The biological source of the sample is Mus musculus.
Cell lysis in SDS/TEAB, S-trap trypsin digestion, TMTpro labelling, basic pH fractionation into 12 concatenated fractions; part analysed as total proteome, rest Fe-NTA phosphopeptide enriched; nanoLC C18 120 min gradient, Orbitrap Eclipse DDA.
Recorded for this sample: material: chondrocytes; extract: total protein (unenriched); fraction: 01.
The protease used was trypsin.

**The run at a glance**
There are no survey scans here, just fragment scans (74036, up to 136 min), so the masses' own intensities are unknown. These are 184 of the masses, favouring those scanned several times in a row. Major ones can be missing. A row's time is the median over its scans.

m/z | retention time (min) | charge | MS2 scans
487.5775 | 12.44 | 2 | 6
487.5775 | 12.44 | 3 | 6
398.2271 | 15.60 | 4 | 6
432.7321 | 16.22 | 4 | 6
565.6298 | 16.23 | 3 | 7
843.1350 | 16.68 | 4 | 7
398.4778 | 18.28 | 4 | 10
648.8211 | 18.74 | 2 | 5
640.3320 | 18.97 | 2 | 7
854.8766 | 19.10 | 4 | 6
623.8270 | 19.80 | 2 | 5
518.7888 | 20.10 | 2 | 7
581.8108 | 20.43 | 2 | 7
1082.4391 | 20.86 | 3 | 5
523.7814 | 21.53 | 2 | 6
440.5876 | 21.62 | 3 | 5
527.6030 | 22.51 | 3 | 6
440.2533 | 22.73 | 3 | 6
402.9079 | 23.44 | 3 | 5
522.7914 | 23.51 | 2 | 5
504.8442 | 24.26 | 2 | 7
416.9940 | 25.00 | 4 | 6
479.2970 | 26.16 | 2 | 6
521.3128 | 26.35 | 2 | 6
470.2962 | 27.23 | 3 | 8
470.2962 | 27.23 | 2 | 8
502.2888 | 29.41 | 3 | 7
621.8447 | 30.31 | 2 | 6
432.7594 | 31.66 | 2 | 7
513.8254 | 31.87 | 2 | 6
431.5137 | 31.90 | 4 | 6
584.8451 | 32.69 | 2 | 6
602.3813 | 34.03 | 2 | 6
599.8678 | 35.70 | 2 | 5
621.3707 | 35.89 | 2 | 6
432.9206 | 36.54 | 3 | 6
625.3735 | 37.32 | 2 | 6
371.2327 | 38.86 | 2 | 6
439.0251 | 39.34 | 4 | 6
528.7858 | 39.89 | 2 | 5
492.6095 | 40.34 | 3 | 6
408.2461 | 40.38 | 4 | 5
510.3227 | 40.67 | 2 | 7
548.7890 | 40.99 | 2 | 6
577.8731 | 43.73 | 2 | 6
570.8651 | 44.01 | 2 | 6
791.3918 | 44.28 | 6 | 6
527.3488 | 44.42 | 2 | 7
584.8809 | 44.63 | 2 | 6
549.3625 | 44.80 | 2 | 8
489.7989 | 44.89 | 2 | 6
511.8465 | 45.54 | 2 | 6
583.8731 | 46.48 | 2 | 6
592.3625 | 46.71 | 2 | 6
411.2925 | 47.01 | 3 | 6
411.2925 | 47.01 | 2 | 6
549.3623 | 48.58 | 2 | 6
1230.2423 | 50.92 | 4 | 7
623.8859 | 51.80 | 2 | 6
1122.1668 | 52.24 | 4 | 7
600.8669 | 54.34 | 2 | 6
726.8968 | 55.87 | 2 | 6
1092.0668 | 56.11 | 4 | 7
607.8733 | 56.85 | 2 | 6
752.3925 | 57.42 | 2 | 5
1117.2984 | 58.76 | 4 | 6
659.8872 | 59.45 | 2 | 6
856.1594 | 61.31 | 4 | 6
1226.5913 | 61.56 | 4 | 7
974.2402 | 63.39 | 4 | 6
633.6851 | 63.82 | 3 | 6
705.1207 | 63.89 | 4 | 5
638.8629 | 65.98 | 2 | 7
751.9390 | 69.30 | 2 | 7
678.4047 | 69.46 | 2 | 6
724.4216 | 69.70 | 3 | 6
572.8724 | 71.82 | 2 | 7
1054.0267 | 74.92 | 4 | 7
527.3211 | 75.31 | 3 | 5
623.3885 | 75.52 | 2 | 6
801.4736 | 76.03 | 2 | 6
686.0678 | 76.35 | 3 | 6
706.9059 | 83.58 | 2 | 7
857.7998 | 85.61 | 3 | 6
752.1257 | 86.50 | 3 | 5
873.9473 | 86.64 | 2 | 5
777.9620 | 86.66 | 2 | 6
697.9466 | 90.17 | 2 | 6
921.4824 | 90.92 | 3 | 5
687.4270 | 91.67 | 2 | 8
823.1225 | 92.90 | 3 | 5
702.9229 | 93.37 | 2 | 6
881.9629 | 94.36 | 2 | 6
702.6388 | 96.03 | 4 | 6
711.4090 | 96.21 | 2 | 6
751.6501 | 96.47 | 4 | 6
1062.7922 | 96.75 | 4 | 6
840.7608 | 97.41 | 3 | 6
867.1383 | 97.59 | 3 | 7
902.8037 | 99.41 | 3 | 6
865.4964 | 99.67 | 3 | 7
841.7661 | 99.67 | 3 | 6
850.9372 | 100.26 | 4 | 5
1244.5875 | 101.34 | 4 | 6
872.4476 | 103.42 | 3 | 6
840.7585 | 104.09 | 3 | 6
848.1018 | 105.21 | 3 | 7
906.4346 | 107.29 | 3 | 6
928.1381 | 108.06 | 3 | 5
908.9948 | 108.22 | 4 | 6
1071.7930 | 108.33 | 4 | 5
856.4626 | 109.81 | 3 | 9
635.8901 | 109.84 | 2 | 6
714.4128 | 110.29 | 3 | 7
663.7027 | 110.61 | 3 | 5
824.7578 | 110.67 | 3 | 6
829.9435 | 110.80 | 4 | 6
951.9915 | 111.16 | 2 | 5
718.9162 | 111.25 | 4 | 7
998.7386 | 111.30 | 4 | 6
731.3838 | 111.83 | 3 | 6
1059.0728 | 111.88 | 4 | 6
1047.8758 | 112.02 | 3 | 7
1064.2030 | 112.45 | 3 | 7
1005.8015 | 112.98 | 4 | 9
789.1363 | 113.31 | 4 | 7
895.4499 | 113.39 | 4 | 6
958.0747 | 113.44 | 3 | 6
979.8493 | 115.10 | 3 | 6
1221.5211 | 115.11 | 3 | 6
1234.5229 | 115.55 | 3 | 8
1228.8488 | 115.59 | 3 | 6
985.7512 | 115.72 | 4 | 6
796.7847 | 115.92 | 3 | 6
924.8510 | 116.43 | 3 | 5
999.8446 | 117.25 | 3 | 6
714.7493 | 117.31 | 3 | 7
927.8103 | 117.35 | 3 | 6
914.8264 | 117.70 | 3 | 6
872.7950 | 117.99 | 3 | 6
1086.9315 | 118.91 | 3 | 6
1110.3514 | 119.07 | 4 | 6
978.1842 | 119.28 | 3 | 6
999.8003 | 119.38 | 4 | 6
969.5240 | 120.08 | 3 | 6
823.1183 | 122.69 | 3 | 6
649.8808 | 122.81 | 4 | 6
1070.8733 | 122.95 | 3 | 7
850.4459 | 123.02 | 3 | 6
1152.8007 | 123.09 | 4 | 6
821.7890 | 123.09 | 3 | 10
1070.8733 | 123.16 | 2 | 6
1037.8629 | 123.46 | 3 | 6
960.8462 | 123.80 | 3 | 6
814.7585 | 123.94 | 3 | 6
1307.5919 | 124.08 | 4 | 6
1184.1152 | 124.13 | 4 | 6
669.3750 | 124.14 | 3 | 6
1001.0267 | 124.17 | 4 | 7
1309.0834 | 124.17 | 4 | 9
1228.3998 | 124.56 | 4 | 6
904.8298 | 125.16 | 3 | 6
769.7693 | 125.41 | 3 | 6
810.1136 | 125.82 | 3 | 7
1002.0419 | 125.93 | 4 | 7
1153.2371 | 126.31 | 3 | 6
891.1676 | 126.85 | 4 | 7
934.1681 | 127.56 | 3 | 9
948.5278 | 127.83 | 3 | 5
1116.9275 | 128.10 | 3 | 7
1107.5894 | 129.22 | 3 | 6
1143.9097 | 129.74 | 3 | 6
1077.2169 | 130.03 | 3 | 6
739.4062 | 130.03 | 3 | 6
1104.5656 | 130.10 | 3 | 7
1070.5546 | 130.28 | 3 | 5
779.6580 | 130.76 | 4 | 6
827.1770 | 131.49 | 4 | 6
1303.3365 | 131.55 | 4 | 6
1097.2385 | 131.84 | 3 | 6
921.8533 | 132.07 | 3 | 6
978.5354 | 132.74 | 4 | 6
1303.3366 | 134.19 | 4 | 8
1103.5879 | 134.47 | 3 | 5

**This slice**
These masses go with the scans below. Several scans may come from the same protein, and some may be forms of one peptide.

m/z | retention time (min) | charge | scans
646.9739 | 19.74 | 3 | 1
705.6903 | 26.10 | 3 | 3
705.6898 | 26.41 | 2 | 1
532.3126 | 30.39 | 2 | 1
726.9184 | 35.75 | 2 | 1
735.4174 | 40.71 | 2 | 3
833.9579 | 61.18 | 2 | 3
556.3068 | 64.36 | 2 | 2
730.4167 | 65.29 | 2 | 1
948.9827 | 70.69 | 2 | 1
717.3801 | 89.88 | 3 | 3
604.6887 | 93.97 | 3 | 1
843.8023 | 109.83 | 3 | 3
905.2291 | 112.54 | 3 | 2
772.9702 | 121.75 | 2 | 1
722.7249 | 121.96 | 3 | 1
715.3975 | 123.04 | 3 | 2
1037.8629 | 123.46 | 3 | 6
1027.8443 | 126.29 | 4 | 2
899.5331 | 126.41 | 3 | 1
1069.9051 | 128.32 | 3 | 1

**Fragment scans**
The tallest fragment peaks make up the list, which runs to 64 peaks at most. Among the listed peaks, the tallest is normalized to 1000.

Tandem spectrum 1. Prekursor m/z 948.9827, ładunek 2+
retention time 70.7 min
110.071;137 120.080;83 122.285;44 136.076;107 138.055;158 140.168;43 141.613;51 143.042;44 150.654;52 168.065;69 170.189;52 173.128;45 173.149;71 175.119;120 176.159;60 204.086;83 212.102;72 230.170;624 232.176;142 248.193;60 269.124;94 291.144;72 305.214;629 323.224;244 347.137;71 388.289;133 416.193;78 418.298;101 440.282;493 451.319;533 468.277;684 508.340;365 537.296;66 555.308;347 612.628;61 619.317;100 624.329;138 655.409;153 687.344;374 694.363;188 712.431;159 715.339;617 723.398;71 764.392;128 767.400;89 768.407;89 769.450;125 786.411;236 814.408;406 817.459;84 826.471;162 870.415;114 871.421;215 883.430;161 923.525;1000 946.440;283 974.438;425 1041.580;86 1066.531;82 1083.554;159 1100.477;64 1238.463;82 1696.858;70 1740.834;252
Candidates, best first: {"(tmtpro)-YSC(cam)VC(cam)PGGGFGK(tmtpro)": 0.99}
From: FAT atypical cadherin 1 (Fat1, A0A1L1SQU7)
Peak labels:
m/z 120.080: immonium F
m/z 136.076: immonium Y
m/z 212.102: PGG internal
m/z 269.124: PGGG internal
m/z 305.214: whole tag
m/z 347.137: SC(cam)V internal
m/z 416.193: PGGGF internal
m/z 440.282: a1
m/z 451.319: y1
m/z 468.277: b1
m/z 508.340: y2
m/z 537.296: b2-H2O
m/z 555.308: b2
m/z 655.409: y3
m/z 687.344: a3
m/z 712.431: y4
m/z 715.339: b3
m/z 769.450: y5
m/z 786.411: a4
m/z 814.408: b4
m/z 826.471: y6
m/z 923.525: y7
m/z 946.440: a5
m/z 974.438: b5
m/z 1066.531: y8-NH3
m/z 1083.554: y8

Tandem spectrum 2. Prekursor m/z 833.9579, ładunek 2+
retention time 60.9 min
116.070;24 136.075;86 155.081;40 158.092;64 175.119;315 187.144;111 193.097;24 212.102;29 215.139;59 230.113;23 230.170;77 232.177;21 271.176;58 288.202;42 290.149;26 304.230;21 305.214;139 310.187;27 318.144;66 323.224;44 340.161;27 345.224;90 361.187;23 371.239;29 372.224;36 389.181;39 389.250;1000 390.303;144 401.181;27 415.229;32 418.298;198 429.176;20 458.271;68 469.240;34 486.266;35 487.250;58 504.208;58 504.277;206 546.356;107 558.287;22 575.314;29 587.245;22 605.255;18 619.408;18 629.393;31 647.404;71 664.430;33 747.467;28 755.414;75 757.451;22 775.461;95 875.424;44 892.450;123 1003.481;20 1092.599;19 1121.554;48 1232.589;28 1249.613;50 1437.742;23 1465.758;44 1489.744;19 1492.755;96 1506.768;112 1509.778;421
Candidates, best first: {"(tmtpro)-IQTQPGYAN(deam)TLR": 0.99}
From: Solute carrier family 25 member 3 (Slc25a3, Q8VEM8)
Peak labels:
m/z 136.075: immonium Y
m/z 155.081: PG internal
m/z 158.092: y1-NH3
m/z 175.119: y1
m/z 187.144: TL-CO internal
m/z 212.102: QT-H2O internal
m/z 215.139: TL internal
m/z 230.113: QT internal
m/z 271.176: y2-NH3
m/z 288.202: y2
m/z 305.214: whole tag
m/z 318.144: PGY internal
m/z 371.239: y3-H2O
m/z 372.224: y3-NH3
m/z 389.181: PGYA internal
m/z 389.250: y3
m/z 390.303: a1
m/z 418.298: b1
m/z 486.266: y4-H2O
m/z 487.250: y4-NH3
m/z 504.208: PGYAN(deam) internal
m/z 504.277: y4
m/z 546.356: b2
m/z 558.287: y5-NH3
m/z 575.314: y5
m/z 605.255: PGYAN(deam)T internal
m/z 619.408: a3
m/z 629.393: b3-H2O
m/z 647.404: b3
m/z 747.467: a4
m/z 757.451: b4-H2O
m/z 775.461: b4
m/z 875.424: y8-NH3
m/z 892.450: y8
m/z 1003.481: y9-NH3
m/z 1092.599: b7
m/z 1121.554: y10
m/z 1232.589: y11-NH3
m/z 1249.613: y11

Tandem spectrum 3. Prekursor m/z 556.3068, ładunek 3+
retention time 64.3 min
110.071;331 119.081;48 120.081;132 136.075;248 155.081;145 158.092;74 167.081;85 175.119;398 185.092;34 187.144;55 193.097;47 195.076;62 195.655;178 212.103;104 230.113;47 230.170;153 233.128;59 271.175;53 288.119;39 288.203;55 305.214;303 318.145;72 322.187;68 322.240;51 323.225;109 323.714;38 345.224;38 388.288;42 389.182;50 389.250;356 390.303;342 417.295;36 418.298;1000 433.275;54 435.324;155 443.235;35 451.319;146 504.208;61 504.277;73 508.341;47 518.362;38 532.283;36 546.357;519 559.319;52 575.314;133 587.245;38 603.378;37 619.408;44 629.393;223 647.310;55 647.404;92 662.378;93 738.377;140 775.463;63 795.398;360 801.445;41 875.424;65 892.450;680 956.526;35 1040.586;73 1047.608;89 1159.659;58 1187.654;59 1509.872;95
Same neutral mass as scan 2, at another charge, but 3 min later. The peaks in common include that scan's b3, b4, y1, y2, y3, y4, y5 and y8.
Candidates, best first: {"(tmtpro)-IQTQPGYAN(deam)TLR": 0.99}
From: Solute carrier family 25 member 3 (Slc25a3, Q8VEM8)
Peak labels:
m/z 136.075: immonium Y
m/z 155.081: PG internal
m/z 158.092: y1-NH3
m/z 175.119: y1
m/z 212.103: QT-H2O internal
m/z 230.113: QT internal
m/z 271.175: y2-NH3
m/z 288.119: AN(deam)T internal
m/z 288.203: y2
m/z 305.214: whole tag
m/z 318.145: PGY internal
m/z 389.182: PGYA internal
m/z 389.250: y3
m/z 390.303: a1
m/z 418.298: b1
m/z 504.208: PGYAN(deam) internal
m/z 504.277: y4
m/z 518.362: a2
m/z 546.357: b2
m/z 575.314: y5
m/z 619.408: a3
m/z 629.393: b3-H2O
m/z 647.404: b3
m/z 738.377: y6
m/z 775.463: b4
m/z 795.398: y7
m/z 875.424: y8-NH3
m/z 892.450: y8

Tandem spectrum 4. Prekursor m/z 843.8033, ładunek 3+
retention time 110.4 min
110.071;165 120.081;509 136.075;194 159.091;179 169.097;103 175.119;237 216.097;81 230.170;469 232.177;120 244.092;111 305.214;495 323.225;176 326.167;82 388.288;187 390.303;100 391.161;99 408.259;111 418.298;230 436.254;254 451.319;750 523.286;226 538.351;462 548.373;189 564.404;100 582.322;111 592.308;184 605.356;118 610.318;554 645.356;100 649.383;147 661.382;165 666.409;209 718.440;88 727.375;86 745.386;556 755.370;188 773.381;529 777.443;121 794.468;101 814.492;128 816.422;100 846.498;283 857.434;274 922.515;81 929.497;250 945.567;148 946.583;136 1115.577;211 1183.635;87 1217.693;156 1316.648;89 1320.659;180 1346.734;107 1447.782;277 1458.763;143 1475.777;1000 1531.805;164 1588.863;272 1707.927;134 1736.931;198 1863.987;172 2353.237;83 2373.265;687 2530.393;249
Candidates, best first: {"(tmtpro)-LQDREWLTELFQQSK(tmtpro)": 0.99}
From: Eukaryotic translation initiation factor 4 gamma 2 (Eif4g2, Q62448)
Peak labels:
m/z 120.081: immonium F
m/z 159.091: immonium W
m/z 305.214: whole tag
m/z 390.303: a1
m/z 418.298: b1
m/z 451.319: y1
m/z 538.351: y2
m/z 649.383: y3-NH3
m/z 661.382: b3
m/z 666.409: y3
m/z 777.443: y4-NH3
m/z 794.468: y4
m/z 929.497: b5-NH3
m/z 1115.577: b6-NH3
m/z 1346.734: b8
m/z 1447.782: a9
m/z 1458.763: b9-NH3
m/z 1475.777: b9
m/z 1588.863: b10
m/z 1863.987: b12

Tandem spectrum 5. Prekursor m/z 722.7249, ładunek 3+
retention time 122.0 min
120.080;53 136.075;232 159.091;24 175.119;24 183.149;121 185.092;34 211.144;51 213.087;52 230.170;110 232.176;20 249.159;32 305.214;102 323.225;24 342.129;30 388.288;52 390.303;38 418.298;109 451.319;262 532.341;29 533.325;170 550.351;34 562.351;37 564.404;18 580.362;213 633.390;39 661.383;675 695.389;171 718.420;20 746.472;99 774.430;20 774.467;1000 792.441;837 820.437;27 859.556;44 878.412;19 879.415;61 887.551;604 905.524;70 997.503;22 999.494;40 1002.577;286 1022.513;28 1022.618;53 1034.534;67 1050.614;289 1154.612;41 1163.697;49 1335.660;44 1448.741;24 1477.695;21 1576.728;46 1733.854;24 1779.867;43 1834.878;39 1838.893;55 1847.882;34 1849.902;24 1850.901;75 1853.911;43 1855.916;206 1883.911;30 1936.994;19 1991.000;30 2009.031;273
Candidates, best first: {"(tmtpro)-LNWLSVDFNNWK(tmtpro) and a sodium ion in place of a proton (+21.982 Da), position not fixed by the fragments": 0.40}
From: Prostaglandin E synthase 3 (Ptges3, Q9R0Q7), if the peptide is right
Peak labels:
m/z 120.080: immonium F
m/z 159.091: immonium W
m/z 305.214: whole tag
m/z 390.303: a1
m/z 418.298: b1
m/z 451.319: y1
m/z 532.341: b2
m/z 718.420: b3
m/z 1154.612: b7
m/z 1335.660: y8
m/z 1448.741: y9

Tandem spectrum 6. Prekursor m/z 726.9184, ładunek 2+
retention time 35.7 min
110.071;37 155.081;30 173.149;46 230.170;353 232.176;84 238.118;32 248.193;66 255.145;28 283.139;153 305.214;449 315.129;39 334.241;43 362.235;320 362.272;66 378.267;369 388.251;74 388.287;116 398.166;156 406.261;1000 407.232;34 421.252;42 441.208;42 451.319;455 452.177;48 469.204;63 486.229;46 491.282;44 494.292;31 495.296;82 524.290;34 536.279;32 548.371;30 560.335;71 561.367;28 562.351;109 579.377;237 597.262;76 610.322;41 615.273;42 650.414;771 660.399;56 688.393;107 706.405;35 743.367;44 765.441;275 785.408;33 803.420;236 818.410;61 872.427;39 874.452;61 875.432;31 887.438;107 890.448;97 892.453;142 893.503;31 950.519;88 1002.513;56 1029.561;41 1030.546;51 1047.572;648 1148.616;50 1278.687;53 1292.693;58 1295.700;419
Candidates, best first: {"(tmtpro)-TPGQN(deam)AQK(tmtpro)": 0.99}
From: Eukaryotic translation initiation factor 4 gamma 2 (Eif4g2, Q62448)
Peak labels:
m/z 155.081: PG internal
m/z 283.139: PGQ internal
m/z 305.214: whole tag
m/z 315.129: QN(deam)A internal
m/z 378.267: a1
m/z 398.166: PGQN(deam) internal
m/z 406.261: b1
m/z 451.319: y1
m/z 469.204: PGQN(deam)A internal
m/z 524.290: y7^2+
m/z 560.335: b3
m/z 561.367: y2-H2O
m/z 562.351: y2-NH3
m/z 579.377: y2
m/z 597.262: PGQN(deam)AQ internal
m/z 650.414: y3
m/z 660.399: a4
m/z 688.393: b4
m/z 765.441: y4
m/z 785.408: b5-H2O
m/z 803.420: b5
m/z 874.452: b6
m/z 893.503: y5
m/z 950.519: y6
m/z 1002.513: b7
m/z 1030.546: y7-NH3
m/z 1047.572: y7

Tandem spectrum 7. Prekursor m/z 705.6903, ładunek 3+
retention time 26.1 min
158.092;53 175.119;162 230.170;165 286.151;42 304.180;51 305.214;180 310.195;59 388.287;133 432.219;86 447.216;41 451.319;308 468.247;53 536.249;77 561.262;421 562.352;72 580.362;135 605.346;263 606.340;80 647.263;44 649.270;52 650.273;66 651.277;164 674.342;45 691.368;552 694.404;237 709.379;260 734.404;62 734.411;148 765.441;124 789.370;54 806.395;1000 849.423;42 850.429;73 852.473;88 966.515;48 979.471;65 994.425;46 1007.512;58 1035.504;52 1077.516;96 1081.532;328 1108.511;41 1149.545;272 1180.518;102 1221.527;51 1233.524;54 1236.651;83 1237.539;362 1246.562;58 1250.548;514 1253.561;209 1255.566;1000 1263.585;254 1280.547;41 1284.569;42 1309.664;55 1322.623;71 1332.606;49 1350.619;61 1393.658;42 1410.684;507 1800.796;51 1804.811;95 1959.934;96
Candidates, best first: {"(tmtpro)-RDDN(deam)SAANNSANEK(tmtpro)": 0.99}
From: Eukaryotic translation initiation factor 4 gamma 2 (Eif4g2, Q62448)
Peak labels:
m/z 305.214: whole tag
m/z 447.216: b5^2+
m/z 451.319: y1
m/z 562.352: y2-H2O
m/z 580.362: y2
m/z 674.342: b3-NH3
m/z 691.368: b3
m/z 694.404: y3
m/z 765.441: y4
m/z 789.370: b4-NH3
m/z 806.395: b4
m/z 852.473: y5
m/z 966.515: y6
m/z 1007.512: a7
m/z 1035.504: b7
m/z 1149.545: b8
m/z 1246.562: b9-NH3
m/z 1263.585: b9
m/z 1309.664: y10
m/z 1322.623: a10
m/z 1332.606: b10-H2O
m/z 1350.619: b10

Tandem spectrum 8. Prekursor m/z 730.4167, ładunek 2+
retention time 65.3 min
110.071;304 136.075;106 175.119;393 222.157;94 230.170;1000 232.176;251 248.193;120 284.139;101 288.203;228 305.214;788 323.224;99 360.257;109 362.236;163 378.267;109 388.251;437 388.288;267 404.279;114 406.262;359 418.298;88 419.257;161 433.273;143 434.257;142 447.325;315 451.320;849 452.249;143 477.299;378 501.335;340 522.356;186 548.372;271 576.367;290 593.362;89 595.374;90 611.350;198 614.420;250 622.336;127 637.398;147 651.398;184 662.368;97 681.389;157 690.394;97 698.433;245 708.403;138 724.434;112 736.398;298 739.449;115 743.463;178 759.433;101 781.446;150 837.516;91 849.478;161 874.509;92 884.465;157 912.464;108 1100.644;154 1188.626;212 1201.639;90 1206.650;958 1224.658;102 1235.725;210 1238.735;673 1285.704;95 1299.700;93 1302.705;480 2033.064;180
Candidates, best first: {"(tmtpro)-TAVC(cam)LC(cam)K(tmtpro)": 0.99}
From: FAT atypical cadherin 1 (Fat1, A0A1L1SQU7)
Peak labels:
m/z 305.214: whole tag
m/z 378.267: a1
m/z 406.262: b1
m/z 451.320: y1
m/z 477.299: b2
m/z 548.372: a3
m/z 576.367: b3
m/z 611.350: y2
m/z 708.403: a4
m/z 724.434: y3
m/z 736.398: b4
m/z 849.478: b5
m/z 884.465: y4

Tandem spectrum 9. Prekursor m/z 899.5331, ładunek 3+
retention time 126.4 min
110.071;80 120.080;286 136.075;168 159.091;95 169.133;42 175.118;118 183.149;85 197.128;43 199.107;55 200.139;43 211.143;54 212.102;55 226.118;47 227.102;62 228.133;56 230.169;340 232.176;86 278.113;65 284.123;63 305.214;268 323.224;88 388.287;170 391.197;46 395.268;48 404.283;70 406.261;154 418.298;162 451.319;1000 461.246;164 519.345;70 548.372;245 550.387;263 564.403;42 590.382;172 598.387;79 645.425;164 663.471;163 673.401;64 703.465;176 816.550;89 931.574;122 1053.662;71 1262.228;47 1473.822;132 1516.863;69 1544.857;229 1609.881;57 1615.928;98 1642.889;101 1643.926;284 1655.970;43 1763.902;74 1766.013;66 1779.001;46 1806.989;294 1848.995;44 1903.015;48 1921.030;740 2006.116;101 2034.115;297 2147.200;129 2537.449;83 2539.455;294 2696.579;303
Candidates, best first: {"(tmtpro)-TLALLDREEQAVYNLLVK(tmtpro)": 0.99}
From: FAT atypical cadherin 1 (Fat1, A0A1L1SQU7)
Peak labels:
m/z 136.075: immonium Y
m/z 200.139: NL-CO internal
m/z 228.133: NL internal
m/z 278.113: YN internal
m/z 305.214: whole tag
m/z 391.197: YNL internal
m/z 406.261: b1
m/z 451.319: y1
m/z 519.345: b2
m/z 550.387: y2
m/z 590.382: b3
m/z 663.471: y3
m/z 703.465: b4
m/z 816.550: b5
m/z 931.574: b6
m/z 1053.662: y6
m/z 1473.822: b10
m/z 1516.863: a11
m/z 1544.857: b11
m/z 1615.928: a12
m/z 1643.926: b12
m/z 1766.013: y12
m/z 1779.001: a13
m/z 1806.989: b13
m/z 1903.015: b14-H2O
m/z 1921.030: b14
m/z 2006.116: a15
m/z 2034.115: b15
m/z 2147.200: b16
m/z 2696.579: parent

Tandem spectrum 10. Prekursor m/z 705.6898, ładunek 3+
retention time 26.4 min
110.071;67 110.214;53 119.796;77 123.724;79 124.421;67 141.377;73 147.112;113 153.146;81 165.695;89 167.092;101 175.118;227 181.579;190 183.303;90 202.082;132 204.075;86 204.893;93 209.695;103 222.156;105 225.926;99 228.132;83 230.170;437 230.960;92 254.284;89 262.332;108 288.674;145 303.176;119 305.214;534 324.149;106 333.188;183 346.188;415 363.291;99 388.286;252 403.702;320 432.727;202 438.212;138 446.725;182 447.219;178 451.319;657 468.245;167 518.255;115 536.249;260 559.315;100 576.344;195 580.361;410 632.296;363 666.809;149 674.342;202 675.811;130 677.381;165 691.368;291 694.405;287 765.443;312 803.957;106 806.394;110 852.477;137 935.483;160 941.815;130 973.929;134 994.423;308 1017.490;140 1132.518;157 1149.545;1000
The same precursor as scan 7 and at about the same time. The peaks in common include scan 7's b4, b5^2+, b8, y1, y2, y3, y4 and y5.
Candidates, best first: {"(tmtpro)-RDDN(deam)SAANNSANEK(tmtpro)": 0.99}
From: Eukaryotic translation initiation factor 4 gamma 2 (Eif4g2, Q62448)
Peak labels:
m/z 202.082: NS internal
m/z 288.674: b2^2+
m/z 305.214: whole tag
m/z 346.188: b3^2+
m/z 403.702: b4^2+
m/z 438.212: b5-H2O^2+
m/z 447.219: b5^2+
m/z 451.319: y1
m/z 518.255: b7^2+
m/z 559.315: b2-NH3
m/z 576.344: b2
m/z 580.361: y2
m/z 632.296: b9^2+
m/z 666.809: b10-H2O^2+
m/z 674.342: b3-NH3
m/z 675.811: b10^2+
m/z 677.381: y3-NH3
m/z 691.368: b3
m/z 694.405: y3
m/z 765.443: y4
m/z 806.394: b4
m/z 852.477: y5
m/z 1017.490: b7-H2O
m/z 1132.518: b8-NH3
m/z 1149.545: b8

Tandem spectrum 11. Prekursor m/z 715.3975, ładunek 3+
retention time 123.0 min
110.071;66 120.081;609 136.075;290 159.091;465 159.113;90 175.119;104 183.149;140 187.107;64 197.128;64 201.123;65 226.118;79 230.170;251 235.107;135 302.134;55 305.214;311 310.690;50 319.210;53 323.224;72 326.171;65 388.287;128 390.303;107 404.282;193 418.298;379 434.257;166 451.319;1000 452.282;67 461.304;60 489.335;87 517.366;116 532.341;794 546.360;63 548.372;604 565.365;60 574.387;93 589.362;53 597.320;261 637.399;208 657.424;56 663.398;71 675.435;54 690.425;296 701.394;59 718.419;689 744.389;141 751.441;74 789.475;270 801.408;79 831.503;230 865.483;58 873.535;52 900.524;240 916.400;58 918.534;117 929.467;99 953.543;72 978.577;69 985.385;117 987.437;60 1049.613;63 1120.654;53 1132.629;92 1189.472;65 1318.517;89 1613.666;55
Candidates, best first: {"(tmtpro)-LNWLSVDFNNWK(tmtpro)": 0.99}
From: Prostaglandin E synthase 3 (Ptges3, Q9R0Q7)
Peak labels:
m/z 120.081: immonium F
m/z 159.091: immonium W
m/z 159.113: SV-CO internal
m/z 187.107: SV internal
m/z 201.123: LS internal
m/z 302.134: SVD internal
m/z 305.214: whole tag
m/z 310.690: y2-NH3^2+
m/z 390.303: a1
m/z 418.298: b1
m/z 451.319: y1
m/z 532.341: b2
m/z 637.399: y2
m/z 690.425: a3
m/z 701.394: b3-NH3
m/z 718.419: b3
m/z 751.441: y3
m/z 831.503: b4
m/z 865.483: y4
m/z 900.524: b5-H2O
m/z 918.534: b5
m/z 1132.629: b7

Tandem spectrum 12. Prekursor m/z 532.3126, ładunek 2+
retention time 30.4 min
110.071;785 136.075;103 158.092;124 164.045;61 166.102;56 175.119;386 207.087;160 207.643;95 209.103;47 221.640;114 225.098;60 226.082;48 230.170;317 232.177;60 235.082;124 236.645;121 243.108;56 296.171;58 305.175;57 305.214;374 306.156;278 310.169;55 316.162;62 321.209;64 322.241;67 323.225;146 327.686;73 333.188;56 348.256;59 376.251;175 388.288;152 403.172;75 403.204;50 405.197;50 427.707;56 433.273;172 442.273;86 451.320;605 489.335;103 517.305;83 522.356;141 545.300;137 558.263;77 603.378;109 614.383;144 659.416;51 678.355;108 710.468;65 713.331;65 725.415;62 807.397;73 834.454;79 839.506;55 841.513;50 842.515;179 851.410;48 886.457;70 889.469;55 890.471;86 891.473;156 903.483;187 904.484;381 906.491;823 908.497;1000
Candidates, best first: {"(tmtpro)-ALNQGTR": 0.90}
From: CDP-diacylglycerol--inositol 3-phosphatidyltransferase (Cdipt, Q8VDP6)
Peak labels:
m/z 158.092: y1-NH3
m/z 175.119: y1
m/z 305.214: whole tag
m/z 316.162: y3-NH3
m/z 333.188: y3
m/z 348.256: a1
m/z 376.251: b1
m/z 489.335: b2
m/z 558.263: y5-NH3
m/z 603.378: b3

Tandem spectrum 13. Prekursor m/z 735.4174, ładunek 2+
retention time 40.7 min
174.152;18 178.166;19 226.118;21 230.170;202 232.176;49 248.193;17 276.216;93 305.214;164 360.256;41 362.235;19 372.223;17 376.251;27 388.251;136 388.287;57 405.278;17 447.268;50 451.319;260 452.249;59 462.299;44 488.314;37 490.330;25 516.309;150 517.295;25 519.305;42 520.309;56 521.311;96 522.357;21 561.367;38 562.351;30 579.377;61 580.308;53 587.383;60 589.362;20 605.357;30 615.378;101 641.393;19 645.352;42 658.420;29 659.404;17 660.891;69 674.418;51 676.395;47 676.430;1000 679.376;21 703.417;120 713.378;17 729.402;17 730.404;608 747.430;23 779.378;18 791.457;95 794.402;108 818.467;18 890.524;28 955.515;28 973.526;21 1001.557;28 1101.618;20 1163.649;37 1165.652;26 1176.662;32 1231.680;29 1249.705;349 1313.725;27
Candidates, best first: {"(tmtpro)-M(ox)QVDPQK(tmtpro)": 0.99}
From: Solute carrier family 25 member 3 (Slc25a3, Q8VEM8)
Peak labels:
m/z 305.214: whole tag
m/z 451.319: y1
m/z 452.249: b1
m/z 516.309: b2-CH4SO
m/z 561.367: y2-H2O
m/z 562.351: y2-NH3
m/z 579.377: y2
m/z 580.308: b2
m/z 615.378: b3-CH4SO
m/z 658.420: y3-H2O
m/z 659.404: y3-NH3
m/z 676.430: y3
m/z 679.376: b3
m/z 703.417: parent-CH4SO^2+
m/z 730.404: b4-CH4SO
m/z 791.457: y4
m/z 794.402: b4
m/z 890.524: y5
m/z 955.515: b6-CH4SO
m/z 1001.557: y6-NH3
Apparently also in the isolation window: (tmtpro)-ATGAAAAEAK(tmtpro) [z=2] - y2 522.357, b4 605.357, b5 676.395, b6 747.430, b7 818.467

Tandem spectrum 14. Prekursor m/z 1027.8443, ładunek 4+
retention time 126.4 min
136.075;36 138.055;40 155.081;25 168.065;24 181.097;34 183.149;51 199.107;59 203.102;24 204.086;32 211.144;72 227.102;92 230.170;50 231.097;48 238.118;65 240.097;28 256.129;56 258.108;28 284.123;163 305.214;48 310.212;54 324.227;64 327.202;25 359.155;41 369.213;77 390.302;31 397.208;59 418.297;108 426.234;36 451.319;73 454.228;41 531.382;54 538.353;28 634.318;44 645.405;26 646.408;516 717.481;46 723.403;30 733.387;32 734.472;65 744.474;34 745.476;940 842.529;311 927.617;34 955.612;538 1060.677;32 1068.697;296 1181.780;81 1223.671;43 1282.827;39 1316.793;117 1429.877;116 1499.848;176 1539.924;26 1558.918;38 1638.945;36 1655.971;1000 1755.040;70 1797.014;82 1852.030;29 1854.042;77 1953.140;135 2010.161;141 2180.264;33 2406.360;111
Candidates, best first: {"(tmtpro)-LLDVPILLTEQYPEGLGPTVPELGAQGIRPVSK(tmtpro)": 0.99}
From: Isochorismatase domain-containing protein 2A (Isoc2a, P85094)
Peak labels:
m/z 136.075: immonium Y
m/z 155.081: GP internal
m/z 181.097: PT-H2O internal
m/z 183.149: PI-CO internal
m/z 199.107: PT internal
m/z 203.102: TE-CO internal
m/z 211.144: PI internal
m/z 227.102: PE internal
m/z 231.097: TE internal
m/z 238.118: GPT-H2O internal
m/z 240.097: EQ-H2O internal
m/z 256.129: GPT internal
m/z 258.108: EQ internal
m/z 284.123: PEG internal
m/z 305.214: whole tag
m/z 310.212: VPI internal
m/z 324.227: PIL internal
m/z 359.155: TEQ internal
m/z 369.213: LGPT internal
m/z 390.302: a1
m/z 397.208: PEGL internal
m/z 418.297: b1
m/z 451.319: y1
m/z 454.228: PEGLG internal
m/z 531.382: b2
m/z 538.353: y2
m/z 646.408: b3
m/z 717.481: a4
m/z 734.472: y4
m/z 745.476: b4
m/z 842.529: b5
m/z 927.617: a6
m/z 955.612: b6
m/z 1060.677: y7
m/z 1068.697: b7
m/z 1181.780: b8
m/z 1282.827: b9
m/z 1316.793: y10
m/z 1429.877: y11
m/z 1539.924: b11
m/z 1558.918: y12
m/z 1638.945: y13-NH3
m/z 1655.971: y13
m/z 1755.040: y14
m/z 1953.140: y16
m/z 2010.161: y17
m/z 2180.264: y19
m/z 2406.360: y21

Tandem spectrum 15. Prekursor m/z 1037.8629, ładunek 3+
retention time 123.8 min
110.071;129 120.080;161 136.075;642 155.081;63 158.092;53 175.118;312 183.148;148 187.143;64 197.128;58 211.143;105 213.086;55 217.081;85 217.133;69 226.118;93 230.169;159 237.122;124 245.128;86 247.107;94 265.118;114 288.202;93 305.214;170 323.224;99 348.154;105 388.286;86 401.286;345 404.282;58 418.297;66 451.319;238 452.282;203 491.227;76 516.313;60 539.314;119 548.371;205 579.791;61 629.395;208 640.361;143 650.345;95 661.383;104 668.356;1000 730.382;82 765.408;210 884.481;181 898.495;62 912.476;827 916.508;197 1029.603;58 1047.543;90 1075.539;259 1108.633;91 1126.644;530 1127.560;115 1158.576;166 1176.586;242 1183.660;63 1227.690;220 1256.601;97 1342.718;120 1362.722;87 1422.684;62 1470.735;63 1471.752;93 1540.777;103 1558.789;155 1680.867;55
Candidates, best first: {"(tmtpro)-FSEPFYTYTISEDTPIGTEIDLIR": 0.99}
From: FAT atypical cadherin 1 (Fat1, A0A1L1SQU7)
Peak labels:
m/z 120.080: immonium F
m/z 136.075: immonium Y
m/z 158.092: y1-NH3
m/z 175.118: y1
m/z 183.148: PI-CO internal
m/z 211.143: PI internal
m/z 217.081: SE internal
m/z 217.133: PF-CO internal
m/z 237.122: YT-CO internal
m/z 245.128: PF internal
m/z 247.107: YT-H2O internal
m/z 265.118: YT internal
m/z 288.202: y2
m/z 305.214: whole tag
m/z 401.286: y3
m/z 452.282: b1
m/z 516.313: y4
m/z 539.314: b2
m/z 629.395: y5
m/z 640.361: a3
m/z 650.345: b3-H2O
m/z 668.356: b3
m/z 765.408: b4
m/z 884.481: a5
m/z 898.495: y8-H2O
m/z 912.476: b5
m/z 916.508: y8
m/z 1047.543: a6
m/z 1075.539: b6
m/z 1108.633: y10-H2O
m/z 1126.644: y10
m/z 1158.576: b7-H2O
m/z 1176.586: b7
m/z 1227.690: y11
m/z 1342.718: y12
m/z 1422.684: b9-H2O
m/z 1471.752: y13
m/z 1540.777: y14-H2O
m/z 1558.789: y14

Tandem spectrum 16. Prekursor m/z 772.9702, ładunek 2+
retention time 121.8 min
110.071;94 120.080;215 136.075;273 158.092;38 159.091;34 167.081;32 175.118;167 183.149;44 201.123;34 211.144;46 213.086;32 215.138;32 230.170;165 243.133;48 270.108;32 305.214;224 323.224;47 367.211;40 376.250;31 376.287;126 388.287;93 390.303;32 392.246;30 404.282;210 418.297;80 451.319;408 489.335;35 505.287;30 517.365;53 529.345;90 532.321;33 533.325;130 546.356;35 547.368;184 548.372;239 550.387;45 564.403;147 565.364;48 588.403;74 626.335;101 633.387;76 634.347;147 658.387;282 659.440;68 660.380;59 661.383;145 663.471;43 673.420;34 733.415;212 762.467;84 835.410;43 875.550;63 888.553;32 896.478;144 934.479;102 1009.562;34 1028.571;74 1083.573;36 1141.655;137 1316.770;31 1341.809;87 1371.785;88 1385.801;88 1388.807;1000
Candidates, best first: {"(tmtpro)-VLAALDELGLAR": 0.99}
From: Steryl-sulfatase (Sts, P50427)
Peak labels:
m/z 158.092: y1-NH3
m/z 175.118: y1
m/z 305.214: whole tag
m/z 376.287: a1
m/z 404.282: b1
m/z 517.365: b2
m/z 529.345: y5
m/z 588.403: b3
m/z 658.387: y6
m/z 659.440: b4
m/z 1028.571: y10
m/z 1141.655: y11
Apparently also in the isolation window: (tmtpro)-GGSQVYIGNALEYVLK(tmtpro) [z=3] - y1 451.319, y2 564.403, b4 634.347, y3 663.471, b5 733.415, b6 896.478, b7 1009.562

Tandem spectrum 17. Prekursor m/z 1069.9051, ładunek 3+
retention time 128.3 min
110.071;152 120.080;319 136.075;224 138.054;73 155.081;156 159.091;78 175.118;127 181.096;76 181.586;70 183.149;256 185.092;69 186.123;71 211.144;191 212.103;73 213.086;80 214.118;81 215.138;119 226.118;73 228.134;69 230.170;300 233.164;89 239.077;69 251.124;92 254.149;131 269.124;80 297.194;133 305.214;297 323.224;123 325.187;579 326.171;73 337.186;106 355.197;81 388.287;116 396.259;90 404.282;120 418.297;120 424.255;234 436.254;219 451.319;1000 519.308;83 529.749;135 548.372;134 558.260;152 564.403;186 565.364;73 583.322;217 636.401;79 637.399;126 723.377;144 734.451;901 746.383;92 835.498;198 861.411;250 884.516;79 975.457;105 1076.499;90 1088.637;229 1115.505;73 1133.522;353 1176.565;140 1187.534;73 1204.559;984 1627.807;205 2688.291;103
Candidates, best first: {"(tmtpro)-MFYDNTGAPINVMFLTPGVTPWK(tmtpro)": 0.99}
From: Acid sphingomyelinase-like phosphodiesterase 3b (Smpdl3b, P58242)
Peak labels:
m/z 120.080: immonium F
m/z 136.075: immonium Y
m/z 155.081: PG internal
m/z 159.091: immonium W
m/z 183.149: PI-CO internal
m/z 186.123: NV-CO internal
m/z 211.144: PI internal
m/z 214.118: NV internal
m/z 215.138: LT internal
m/z 226.118: GAP internal
m/z 228.134: IN internal
m/z 254.149: PGV internal
m/z 305.214: whole tag
m/z 325.187: PIN internal
m/z 355.197: TPGV internal
m/z 424.255: PINV internal
m/z 436.254: b1
m/z 451.319: y1
m/z 583.322: b2
m/z 637.399: y2
m/z 734.451: y3
m/z 746.383: b3
m/z 835.498: y4
m/z 861.411: b4
m/z 975.457: b5
m/z 1076.499: b6
m/z 1088.637: y7
m/z 1115.505: b7-H2O
m/z 1133.522: b7
m/z 1176.565: a8
m/z 1187.534: b8-NH3
m/z 1204.559: b8
m/z 1627.807: b12

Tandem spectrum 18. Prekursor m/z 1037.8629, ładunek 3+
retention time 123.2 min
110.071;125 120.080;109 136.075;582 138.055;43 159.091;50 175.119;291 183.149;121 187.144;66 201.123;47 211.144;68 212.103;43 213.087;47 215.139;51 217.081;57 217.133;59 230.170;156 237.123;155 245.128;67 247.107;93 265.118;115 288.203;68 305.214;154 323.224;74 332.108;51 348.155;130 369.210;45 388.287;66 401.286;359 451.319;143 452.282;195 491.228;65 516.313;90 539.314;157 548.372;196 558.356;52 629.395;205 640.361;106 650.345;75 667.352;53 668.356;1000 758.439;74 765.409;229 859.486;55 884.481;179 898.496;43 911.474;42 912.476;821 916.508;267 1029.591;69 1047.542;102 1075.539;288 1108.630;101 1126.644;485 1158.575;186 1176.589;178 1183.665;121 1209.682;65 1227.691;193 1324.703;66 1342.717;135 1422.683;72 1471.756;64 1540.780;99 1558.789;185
Same precursor as scan 15. Shared peaks include scan 15's y4, y5, y8, y10, y11, y12, y13 and y14.
Candidates, best first: {"(tmtpro)-FSEPFYTYTISEDTPIGTEIDLIR": 0.99}
From: FAT atypical cadherin 1 (Fat1, A0A1L1SQU7)
Peak labels:
m/z 120.080: immonium F
m/z 136.075: immonium Y
m/z 175.119: y1
m/z 183.149: PI-CO internal
m/z 187.144: TI-CO internal
m/z 201.123: IS internal
m/z 211.144: PI internal
m/z 215.139: TI internal
m/z 217.081: SE internal
m/z 217.133: PF-CO internal
m/z 237.123: YT-CO internal
m/z 245.128: PF internal
m/z 247.107: YT-H2O internal
m/z 265.118: YT internal
m/z 288.203: y2
m/z 305.214: whole tag
m/z 332.108: SED internal
m/z 369.210: TPIG internal
m/z 401.286: y3
m/z 452.282: b1
m/z 516.313: y4
m/z 539.314: b2
m/z 629.395: y5
m/z 640.361: a3
m/z 650.345: b3-H2O
m/z 668.356: b3
m/z 758.439: y6
m/z 765.409: b4
m/z 859.486: y7
m/z 884.481: a5
m/z 898.496: y8-H2O
m/z 912.476: b5
m/z 916.508: y8
m/z 1029.591: y9
m/z 1047.542: a6
m/z 1075.539: b6
m/z 1108.630: y10-H2O
m/z 1126.644: y10
m/z 1158.575: b7-H2O
m/z 1176.589: b7
m/z 1209.682: y11-H2O
m/z 1227.691: y11
m/z 1324.703: y12-H2O
m/z 1342.717: y12
m/z 1422.683: b9-H2O
m/z 1471.756: y13
m/z 1540.780: y14-H2O
m/z 1558.789: y14

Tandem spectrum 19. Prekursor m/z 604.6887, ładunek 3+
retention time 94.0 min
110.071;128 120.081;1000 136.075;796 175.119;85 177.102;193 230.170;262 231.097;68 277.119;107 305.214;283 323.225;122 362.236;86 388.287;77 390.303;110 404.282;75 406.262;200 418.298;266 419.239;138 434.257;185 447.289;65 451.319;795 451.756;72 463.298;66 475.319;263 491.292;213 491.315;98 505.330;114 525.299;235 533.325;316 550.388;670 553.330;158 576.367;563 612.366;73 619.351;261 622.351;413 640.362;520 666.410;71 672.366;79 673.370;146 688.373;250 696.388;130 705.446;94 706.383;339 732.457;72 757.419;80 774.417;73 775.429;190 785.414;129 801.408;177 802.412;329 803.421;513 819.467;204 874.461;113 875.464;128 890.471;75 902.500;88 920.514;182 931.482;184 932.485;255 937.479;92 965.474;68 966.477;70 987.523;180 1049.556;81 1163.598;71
Candidates, best first: {"(tmtpro)-WQSLTENVVK(tmtpro)": 0.99}
From: Serine/threonine-protein kinase SMG1 (Smg1, Q8BKX6)
Peak labels:
m/z 305.214: whole tag
m/z 451.319: y1
m/z 463.298: a1
m/z 491.292: b1
m/z 550.388: y2
m/z 619.351: b2
m/z 688.373: b3-H2O
m/z 706.383: b3
m/z 819.467: b4
m/z 902.500: b5-H2O
m/z 920.514: b5
m/z 1049.556: b6
m/z 1163.598: b7

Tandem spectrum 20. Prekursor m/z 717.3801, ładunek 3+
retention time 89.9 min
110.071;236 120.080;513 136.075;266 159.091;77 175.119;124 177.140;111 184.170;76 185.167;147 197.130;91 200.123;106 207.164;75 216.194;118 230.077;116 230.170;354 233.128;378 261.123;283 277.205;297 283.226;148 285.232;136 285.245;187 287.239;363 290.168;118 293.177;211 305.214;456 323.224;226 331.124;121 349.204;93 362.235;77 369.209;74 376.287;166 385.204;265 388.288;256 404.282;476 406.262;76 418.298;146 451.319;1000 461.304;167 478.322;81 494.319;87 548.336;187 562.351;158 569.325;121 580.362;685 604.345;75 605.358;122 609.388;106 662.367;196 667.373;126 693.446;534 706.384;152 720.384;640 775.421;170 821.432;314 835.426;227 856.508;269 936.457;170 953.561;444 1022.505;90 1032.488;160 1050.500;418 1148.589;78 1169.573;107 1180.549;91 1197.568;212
Candidates, best first: {"(tmtpro)-VGSGDTN(deam)NFPYLEK(tmtpro)": 0.95, "(tmtpro)-VGSGDTNN(deam)FPYLEK(tmtpro)": 0.05}
From: N-acetylneuraminate-9-phosphate synthase (Nans, Q99J77)
Peak labels under the best match:
m/z 120.080: immonium F
m/z 136.075: immonium Y
m/z 230.077: N(deam)N internal
m/z 233.128: PY-CO internal
m/z 261.123: PY internal
m/z 305.214: whole tag
m/z 331.124: TN(deam)N internal
m/z 376.287: a1
m/z 404.282: b1
m/z 451.319: y1
m/z 461.304: b2
m/z 548.336: b3
m/z 562.351: y2-H2O
m/z 580.362: y2
m/z 605.358: b4
m/z 693.446: y3
m/z 720.384: b5
m/z 821.432: b6
m/z 856.508: y4
m/z 936.457: b7
m/z 953.561: y5
m/z 1022.505: a8
m/z 1032.488: b8-H2O
m/z 1050.500: b8
m/z 1169.573: a9
m/z 1180.549: b9-NH3
m/z 1197.568: b9

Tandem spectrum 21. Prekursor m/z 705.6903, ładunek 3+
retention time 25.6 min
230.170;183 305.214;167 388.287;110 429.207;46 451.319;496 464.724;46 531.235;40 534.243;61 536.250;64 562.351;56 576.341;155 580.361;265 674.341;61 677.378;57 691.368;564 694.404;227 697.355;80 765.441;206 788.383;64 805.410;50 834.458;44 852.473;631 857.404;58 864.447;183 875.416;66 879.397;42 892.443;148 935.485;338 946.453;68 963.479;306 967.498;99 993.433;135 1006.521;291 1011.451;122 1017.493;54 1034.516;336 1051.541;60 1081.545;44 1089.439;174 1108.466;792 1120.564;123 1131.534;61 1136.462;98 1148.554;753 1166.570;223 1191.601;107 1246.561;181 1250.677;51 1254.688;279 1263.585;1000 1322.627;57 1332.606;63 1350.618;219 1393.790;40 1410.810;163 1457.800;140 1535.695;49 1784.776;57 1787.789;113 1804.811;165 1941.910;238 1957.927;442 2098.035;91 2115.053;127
Same precursor as scan 7. A modification may sit on another residue here, which would move the fragments between the two sites. Shared peaks include that scan's b3, b9, b10, y1, y2, y3, y4 and y5.
Candidates, best first: {"(tmtpro)-RDDNSAANN(deam)SANEK(tmtpro)": 0.99}
From: Eukaryotic translation initiation factor 4 gamma 2 (Eif4g2, Q62448)
Peak labels:
m/z 305.214: whole tag
m/z 451.319: y1
m/z 562.351: y2-H2O
m/z 576.341: b2
m/z 580.361: y2
m/z 674.341: b3-NH3
m/z 677.378: y3-NH3
m/z 691.368: b3
m/z 694.404: y3
m/z 765.441: y4
m/z 788.383: b4-NH3
m/z 805.410: b4
m/z 834.458: y5-H2O
m/z 852.473: y5
m/z 864.447: a5
m/z 875.416: b5-NH3
m/z 892.443: b5
m/z 935.485: a6
m/z 946.453: b6-NH3
m/z 963.479: b6
m/z 967.498: y6
m/z 1006.521: a7
m/z 1017.493: b7-NH3
m/z 1034.516: b7
m/z 1081.545: y7
m/z 1120.564: a8
m/z 1131.534: b8-NH3
m/z 1148.554: b8
m/z 1246.561: b9-NH3
m/z 1263.585: b9
m/z 1322.627: a10
m/z 1332.606: b10-H2O
m/z 1350.618: b10
m/z 1535.695: b12
m/z 2115.053: parent

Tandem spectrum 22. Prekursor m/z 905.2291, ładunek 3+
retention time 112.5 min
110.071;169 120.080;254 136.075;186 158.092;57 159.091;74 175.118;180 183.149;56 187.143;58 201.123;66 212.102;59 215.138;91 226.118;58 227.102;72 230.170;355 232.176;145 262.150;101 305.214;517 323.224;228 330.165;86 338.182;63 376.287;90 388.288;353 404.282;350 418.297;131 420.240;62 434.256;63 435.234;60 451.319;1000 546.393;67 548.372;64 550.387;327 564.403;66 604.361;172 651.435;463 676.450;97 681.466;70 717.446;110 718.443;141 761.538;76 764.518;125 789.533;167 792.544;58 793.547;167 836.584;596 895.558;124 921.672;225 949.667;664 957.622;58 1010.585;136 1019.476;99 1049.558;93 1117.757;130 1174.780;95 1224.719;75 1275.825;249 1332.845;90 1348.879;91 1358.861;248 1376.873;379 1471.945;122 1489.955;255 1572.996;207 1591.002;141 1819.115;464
Candidates, best first: {"(tmtpro)-VK(tmtpro)IPAGTTLTLDMLTVK(tmtpro)": 0.99}
From: N-acetylneuraminate-9-phosphate synthase (Nans, Q99J77)
Peak labels:
m/z 187.143: TL-CO internal
m/z 201.123: TV internal
m/z 215.138: TL internal
m/z 226.118: PAG internal
m/z 305.214: whole tag
m/z 330.165: TLD internal
m/z 376.287: a1
m/z 404.282: b1
m/z 451.319: y1
m/z 546.393: K(tmtpro)I internal
m/z 550.387: y2
m/z 651.435: y3
m/z 764.518: y4
m/z 836.584: b2
m/z 895.558: y5
m/z 921.672: a3
m/z 949.667: b3
m/z 1010.585: y6
m/z 1117.757: b5
m/z 1174.780: b6
m/z 1224.719: y8
m/z 1275.825: b7
m/z 1348.879: a8
m/z 1358.861: b8-H2O
m/z 1376.873: b8
m/z 1471.945: b9-H2O
m/z 1489.955: b9
m/z 1572.996: b10-H2O
m/z 1591.002: b10
m/z 1819.115: b12

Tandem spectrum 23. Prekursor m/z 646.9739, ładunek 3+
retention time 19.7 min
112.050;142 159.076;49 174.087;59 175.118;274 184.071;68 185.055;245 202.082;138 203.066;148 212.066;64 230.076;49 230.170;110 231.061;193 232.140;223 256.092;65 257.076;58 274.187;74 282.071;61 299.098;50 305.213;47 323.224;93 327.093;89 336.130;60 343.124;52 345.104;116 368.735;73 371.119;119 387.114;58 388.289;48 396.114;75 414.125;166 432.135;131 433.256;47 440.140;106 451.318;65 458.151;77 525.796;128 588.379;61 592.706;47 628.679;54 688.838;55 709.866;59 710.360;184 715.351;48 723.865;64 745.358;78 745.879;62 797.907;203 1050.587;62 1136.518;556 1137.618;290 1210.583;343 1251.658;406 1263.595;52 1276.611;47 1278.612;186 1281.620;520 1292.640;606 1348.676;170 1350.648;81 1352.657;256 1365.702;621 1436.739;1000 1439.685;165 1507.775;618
Candidates, best first: {"DDNSAANNSANEK(tmtpro)ER": 0.99}
From: Eukaryotic translation initiation factor 4 gamma 2 (Eif4g2, Q62448)
Peak labels:
m/z 159.076: SA internal
m/z 174.087: NS-CO internal
m/z 175.118: y1
m/z 184.071: NS-H2O internal
m/z 202.082: NS internal
m/z 203.066: a2
m/z 230.076: DN internal
m/z 231.061: b2
m/z 305.213: whole tag
m/z 327.093: b3-H2O
m/z 345.104: b3
m/z 368.735: y3^2+
m/z 414.125: b4-H2O
m/z 432.135: b4
m/z 433.256: y4^2+
m/z 525.796: y6^2+
m/z 709.866: y10-H2O^2+
m/z 710.360: y10-NH3^2+
m/z 745.879: y11-NH3^2+
m/z 797.907: y12^2+
m/z 1050.587: y6
m/z 1137.618: y7
m/z 1251.658: y8
m/z 1348.676: y9-NH3
m/z 1365.702: y9
m/z 1436.739: y10
m/z 1507.775: y11

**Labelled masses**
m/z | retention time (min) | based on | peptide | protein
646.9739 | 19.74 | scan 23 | DDNSAANNSANEK(tmtpro)ER | Eif4g2
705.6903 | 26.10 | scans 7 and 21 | (tmtpro)-RDDNSAANN(deam)SANEK(tmtpro) | Eif4g2
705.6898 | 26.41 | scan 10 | (tmtpro)-RDDN(deam)SAANNSANEK(tmtpro) | Eif4g2
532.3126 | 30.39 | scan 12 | (tmtpro)-ALNQGTR | Cdipt
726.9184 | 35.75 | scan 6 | (tmtpro)-TPGQN(deam)AQK(tmtpro) | Eif4g2
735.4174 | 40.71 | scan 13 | (tmtpro)-M(ox)QVDPQK(tmtpro) | Slc25a3
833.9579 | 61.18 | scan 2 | (tmtpro)-IQTQPGYAN(deam)TLR | Slc25a3
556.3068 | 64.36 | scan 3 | (tmtpro)-IQTQPGYAN(deam)TLR | Slc25a3
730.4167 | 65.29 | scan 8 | (tmtpro)-TAVC(cam)LC(cam)K(tmtpro) | Fat1
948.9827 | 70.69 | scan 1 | (tmtpro)-YSC(cam)VC(cam)PGGGFGK(tmtpro) | Fat1
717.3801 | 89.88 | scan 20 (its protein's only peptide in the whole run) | (tmtpro)-VGSGDTN(deam)NFPYLEK(tmtpro) (site uncertain) | Nans (rests on one peptide)
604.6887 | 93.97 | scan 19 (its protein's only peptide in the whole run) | (tmtpro)-WQSLTENVVK(tmtpro) | Smg1 (rests on one peptide)
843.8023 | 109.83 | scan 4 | (tmtpro)-LQDREWLTELFQQSK(tmtpro) | Eif4g2
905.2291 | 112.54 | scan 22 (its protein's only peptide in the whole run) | (tmtpro)-VK(tmtpro)IPAGTTLTLDMLTVK(tmtpro) | Nans (rests on one peptide)
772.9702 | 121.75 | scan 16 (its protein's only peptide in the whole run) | (tmtpro)-VLAALDELGLAR | Sts (rests on one peptide)
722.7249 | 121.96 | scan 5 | (tmtpro)-LNWLSVDFNNWK(tmtpro), carrying a sodium ion in place of a proton (+21.982 Da) at an undetermined site (only a guess) | Ptges3, if the peptide is right
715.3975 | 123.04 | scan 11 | (tmtpro)-LNWLSVDFNNWK(tmtpro) | Ptges3
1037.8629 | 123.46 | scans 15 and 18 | (tmtpro)-FSEPFYTYTISEDTPIGTEIDLIR | Fat1
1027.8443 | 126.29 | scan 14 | (tmtpro)-LLDVPILLTEQYPEGLGPTVPELGAQGIRPVSK(tmtpro) | Isoc2a
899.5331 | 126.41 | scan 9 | (tmtpro)-TLALLDREEQAVYNLLVK(tmtpro) | Fat1
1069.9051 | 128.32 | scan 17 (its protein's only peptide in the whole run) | (tmtpro)-MFYDNTGAPINVMFLTPGVTPWK(tmtpro) | Smpdl3b (rests on one peptide)

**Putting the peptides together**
- Scans 1, 8, 9, 15 and 18: 4 peptides of FAT atypical cadherin 1 (Fat1, A0A1L1SQU7). These scans cover residues 2728-2751, 3106-3123, 3802-3808 and 3839-3850 of its 4645 residues.
- Scans 2, 3 and 13: 2 peptides of Solute carrier family 25 member 3 (Slc25a3, Q8VEM8). These scans cover residues 88-94 and 185-196 of its 357 residues.
- Scans 4, 6, 7, 10, 21 and 23: 4 peptides of Eukaryotic translation initiation factor 4 gamma 2 (Eif4g2, Q62448). These scans cover residues 42-49, 58-73 and 683-697 of its 906 residues.
- Scans 20 and 22: 2 peptides of N-acetylneuraminate-9-phosphate synthase (Nans, Q99J77). These scans cover residues 132-145 and 299-315 of its 359 residues.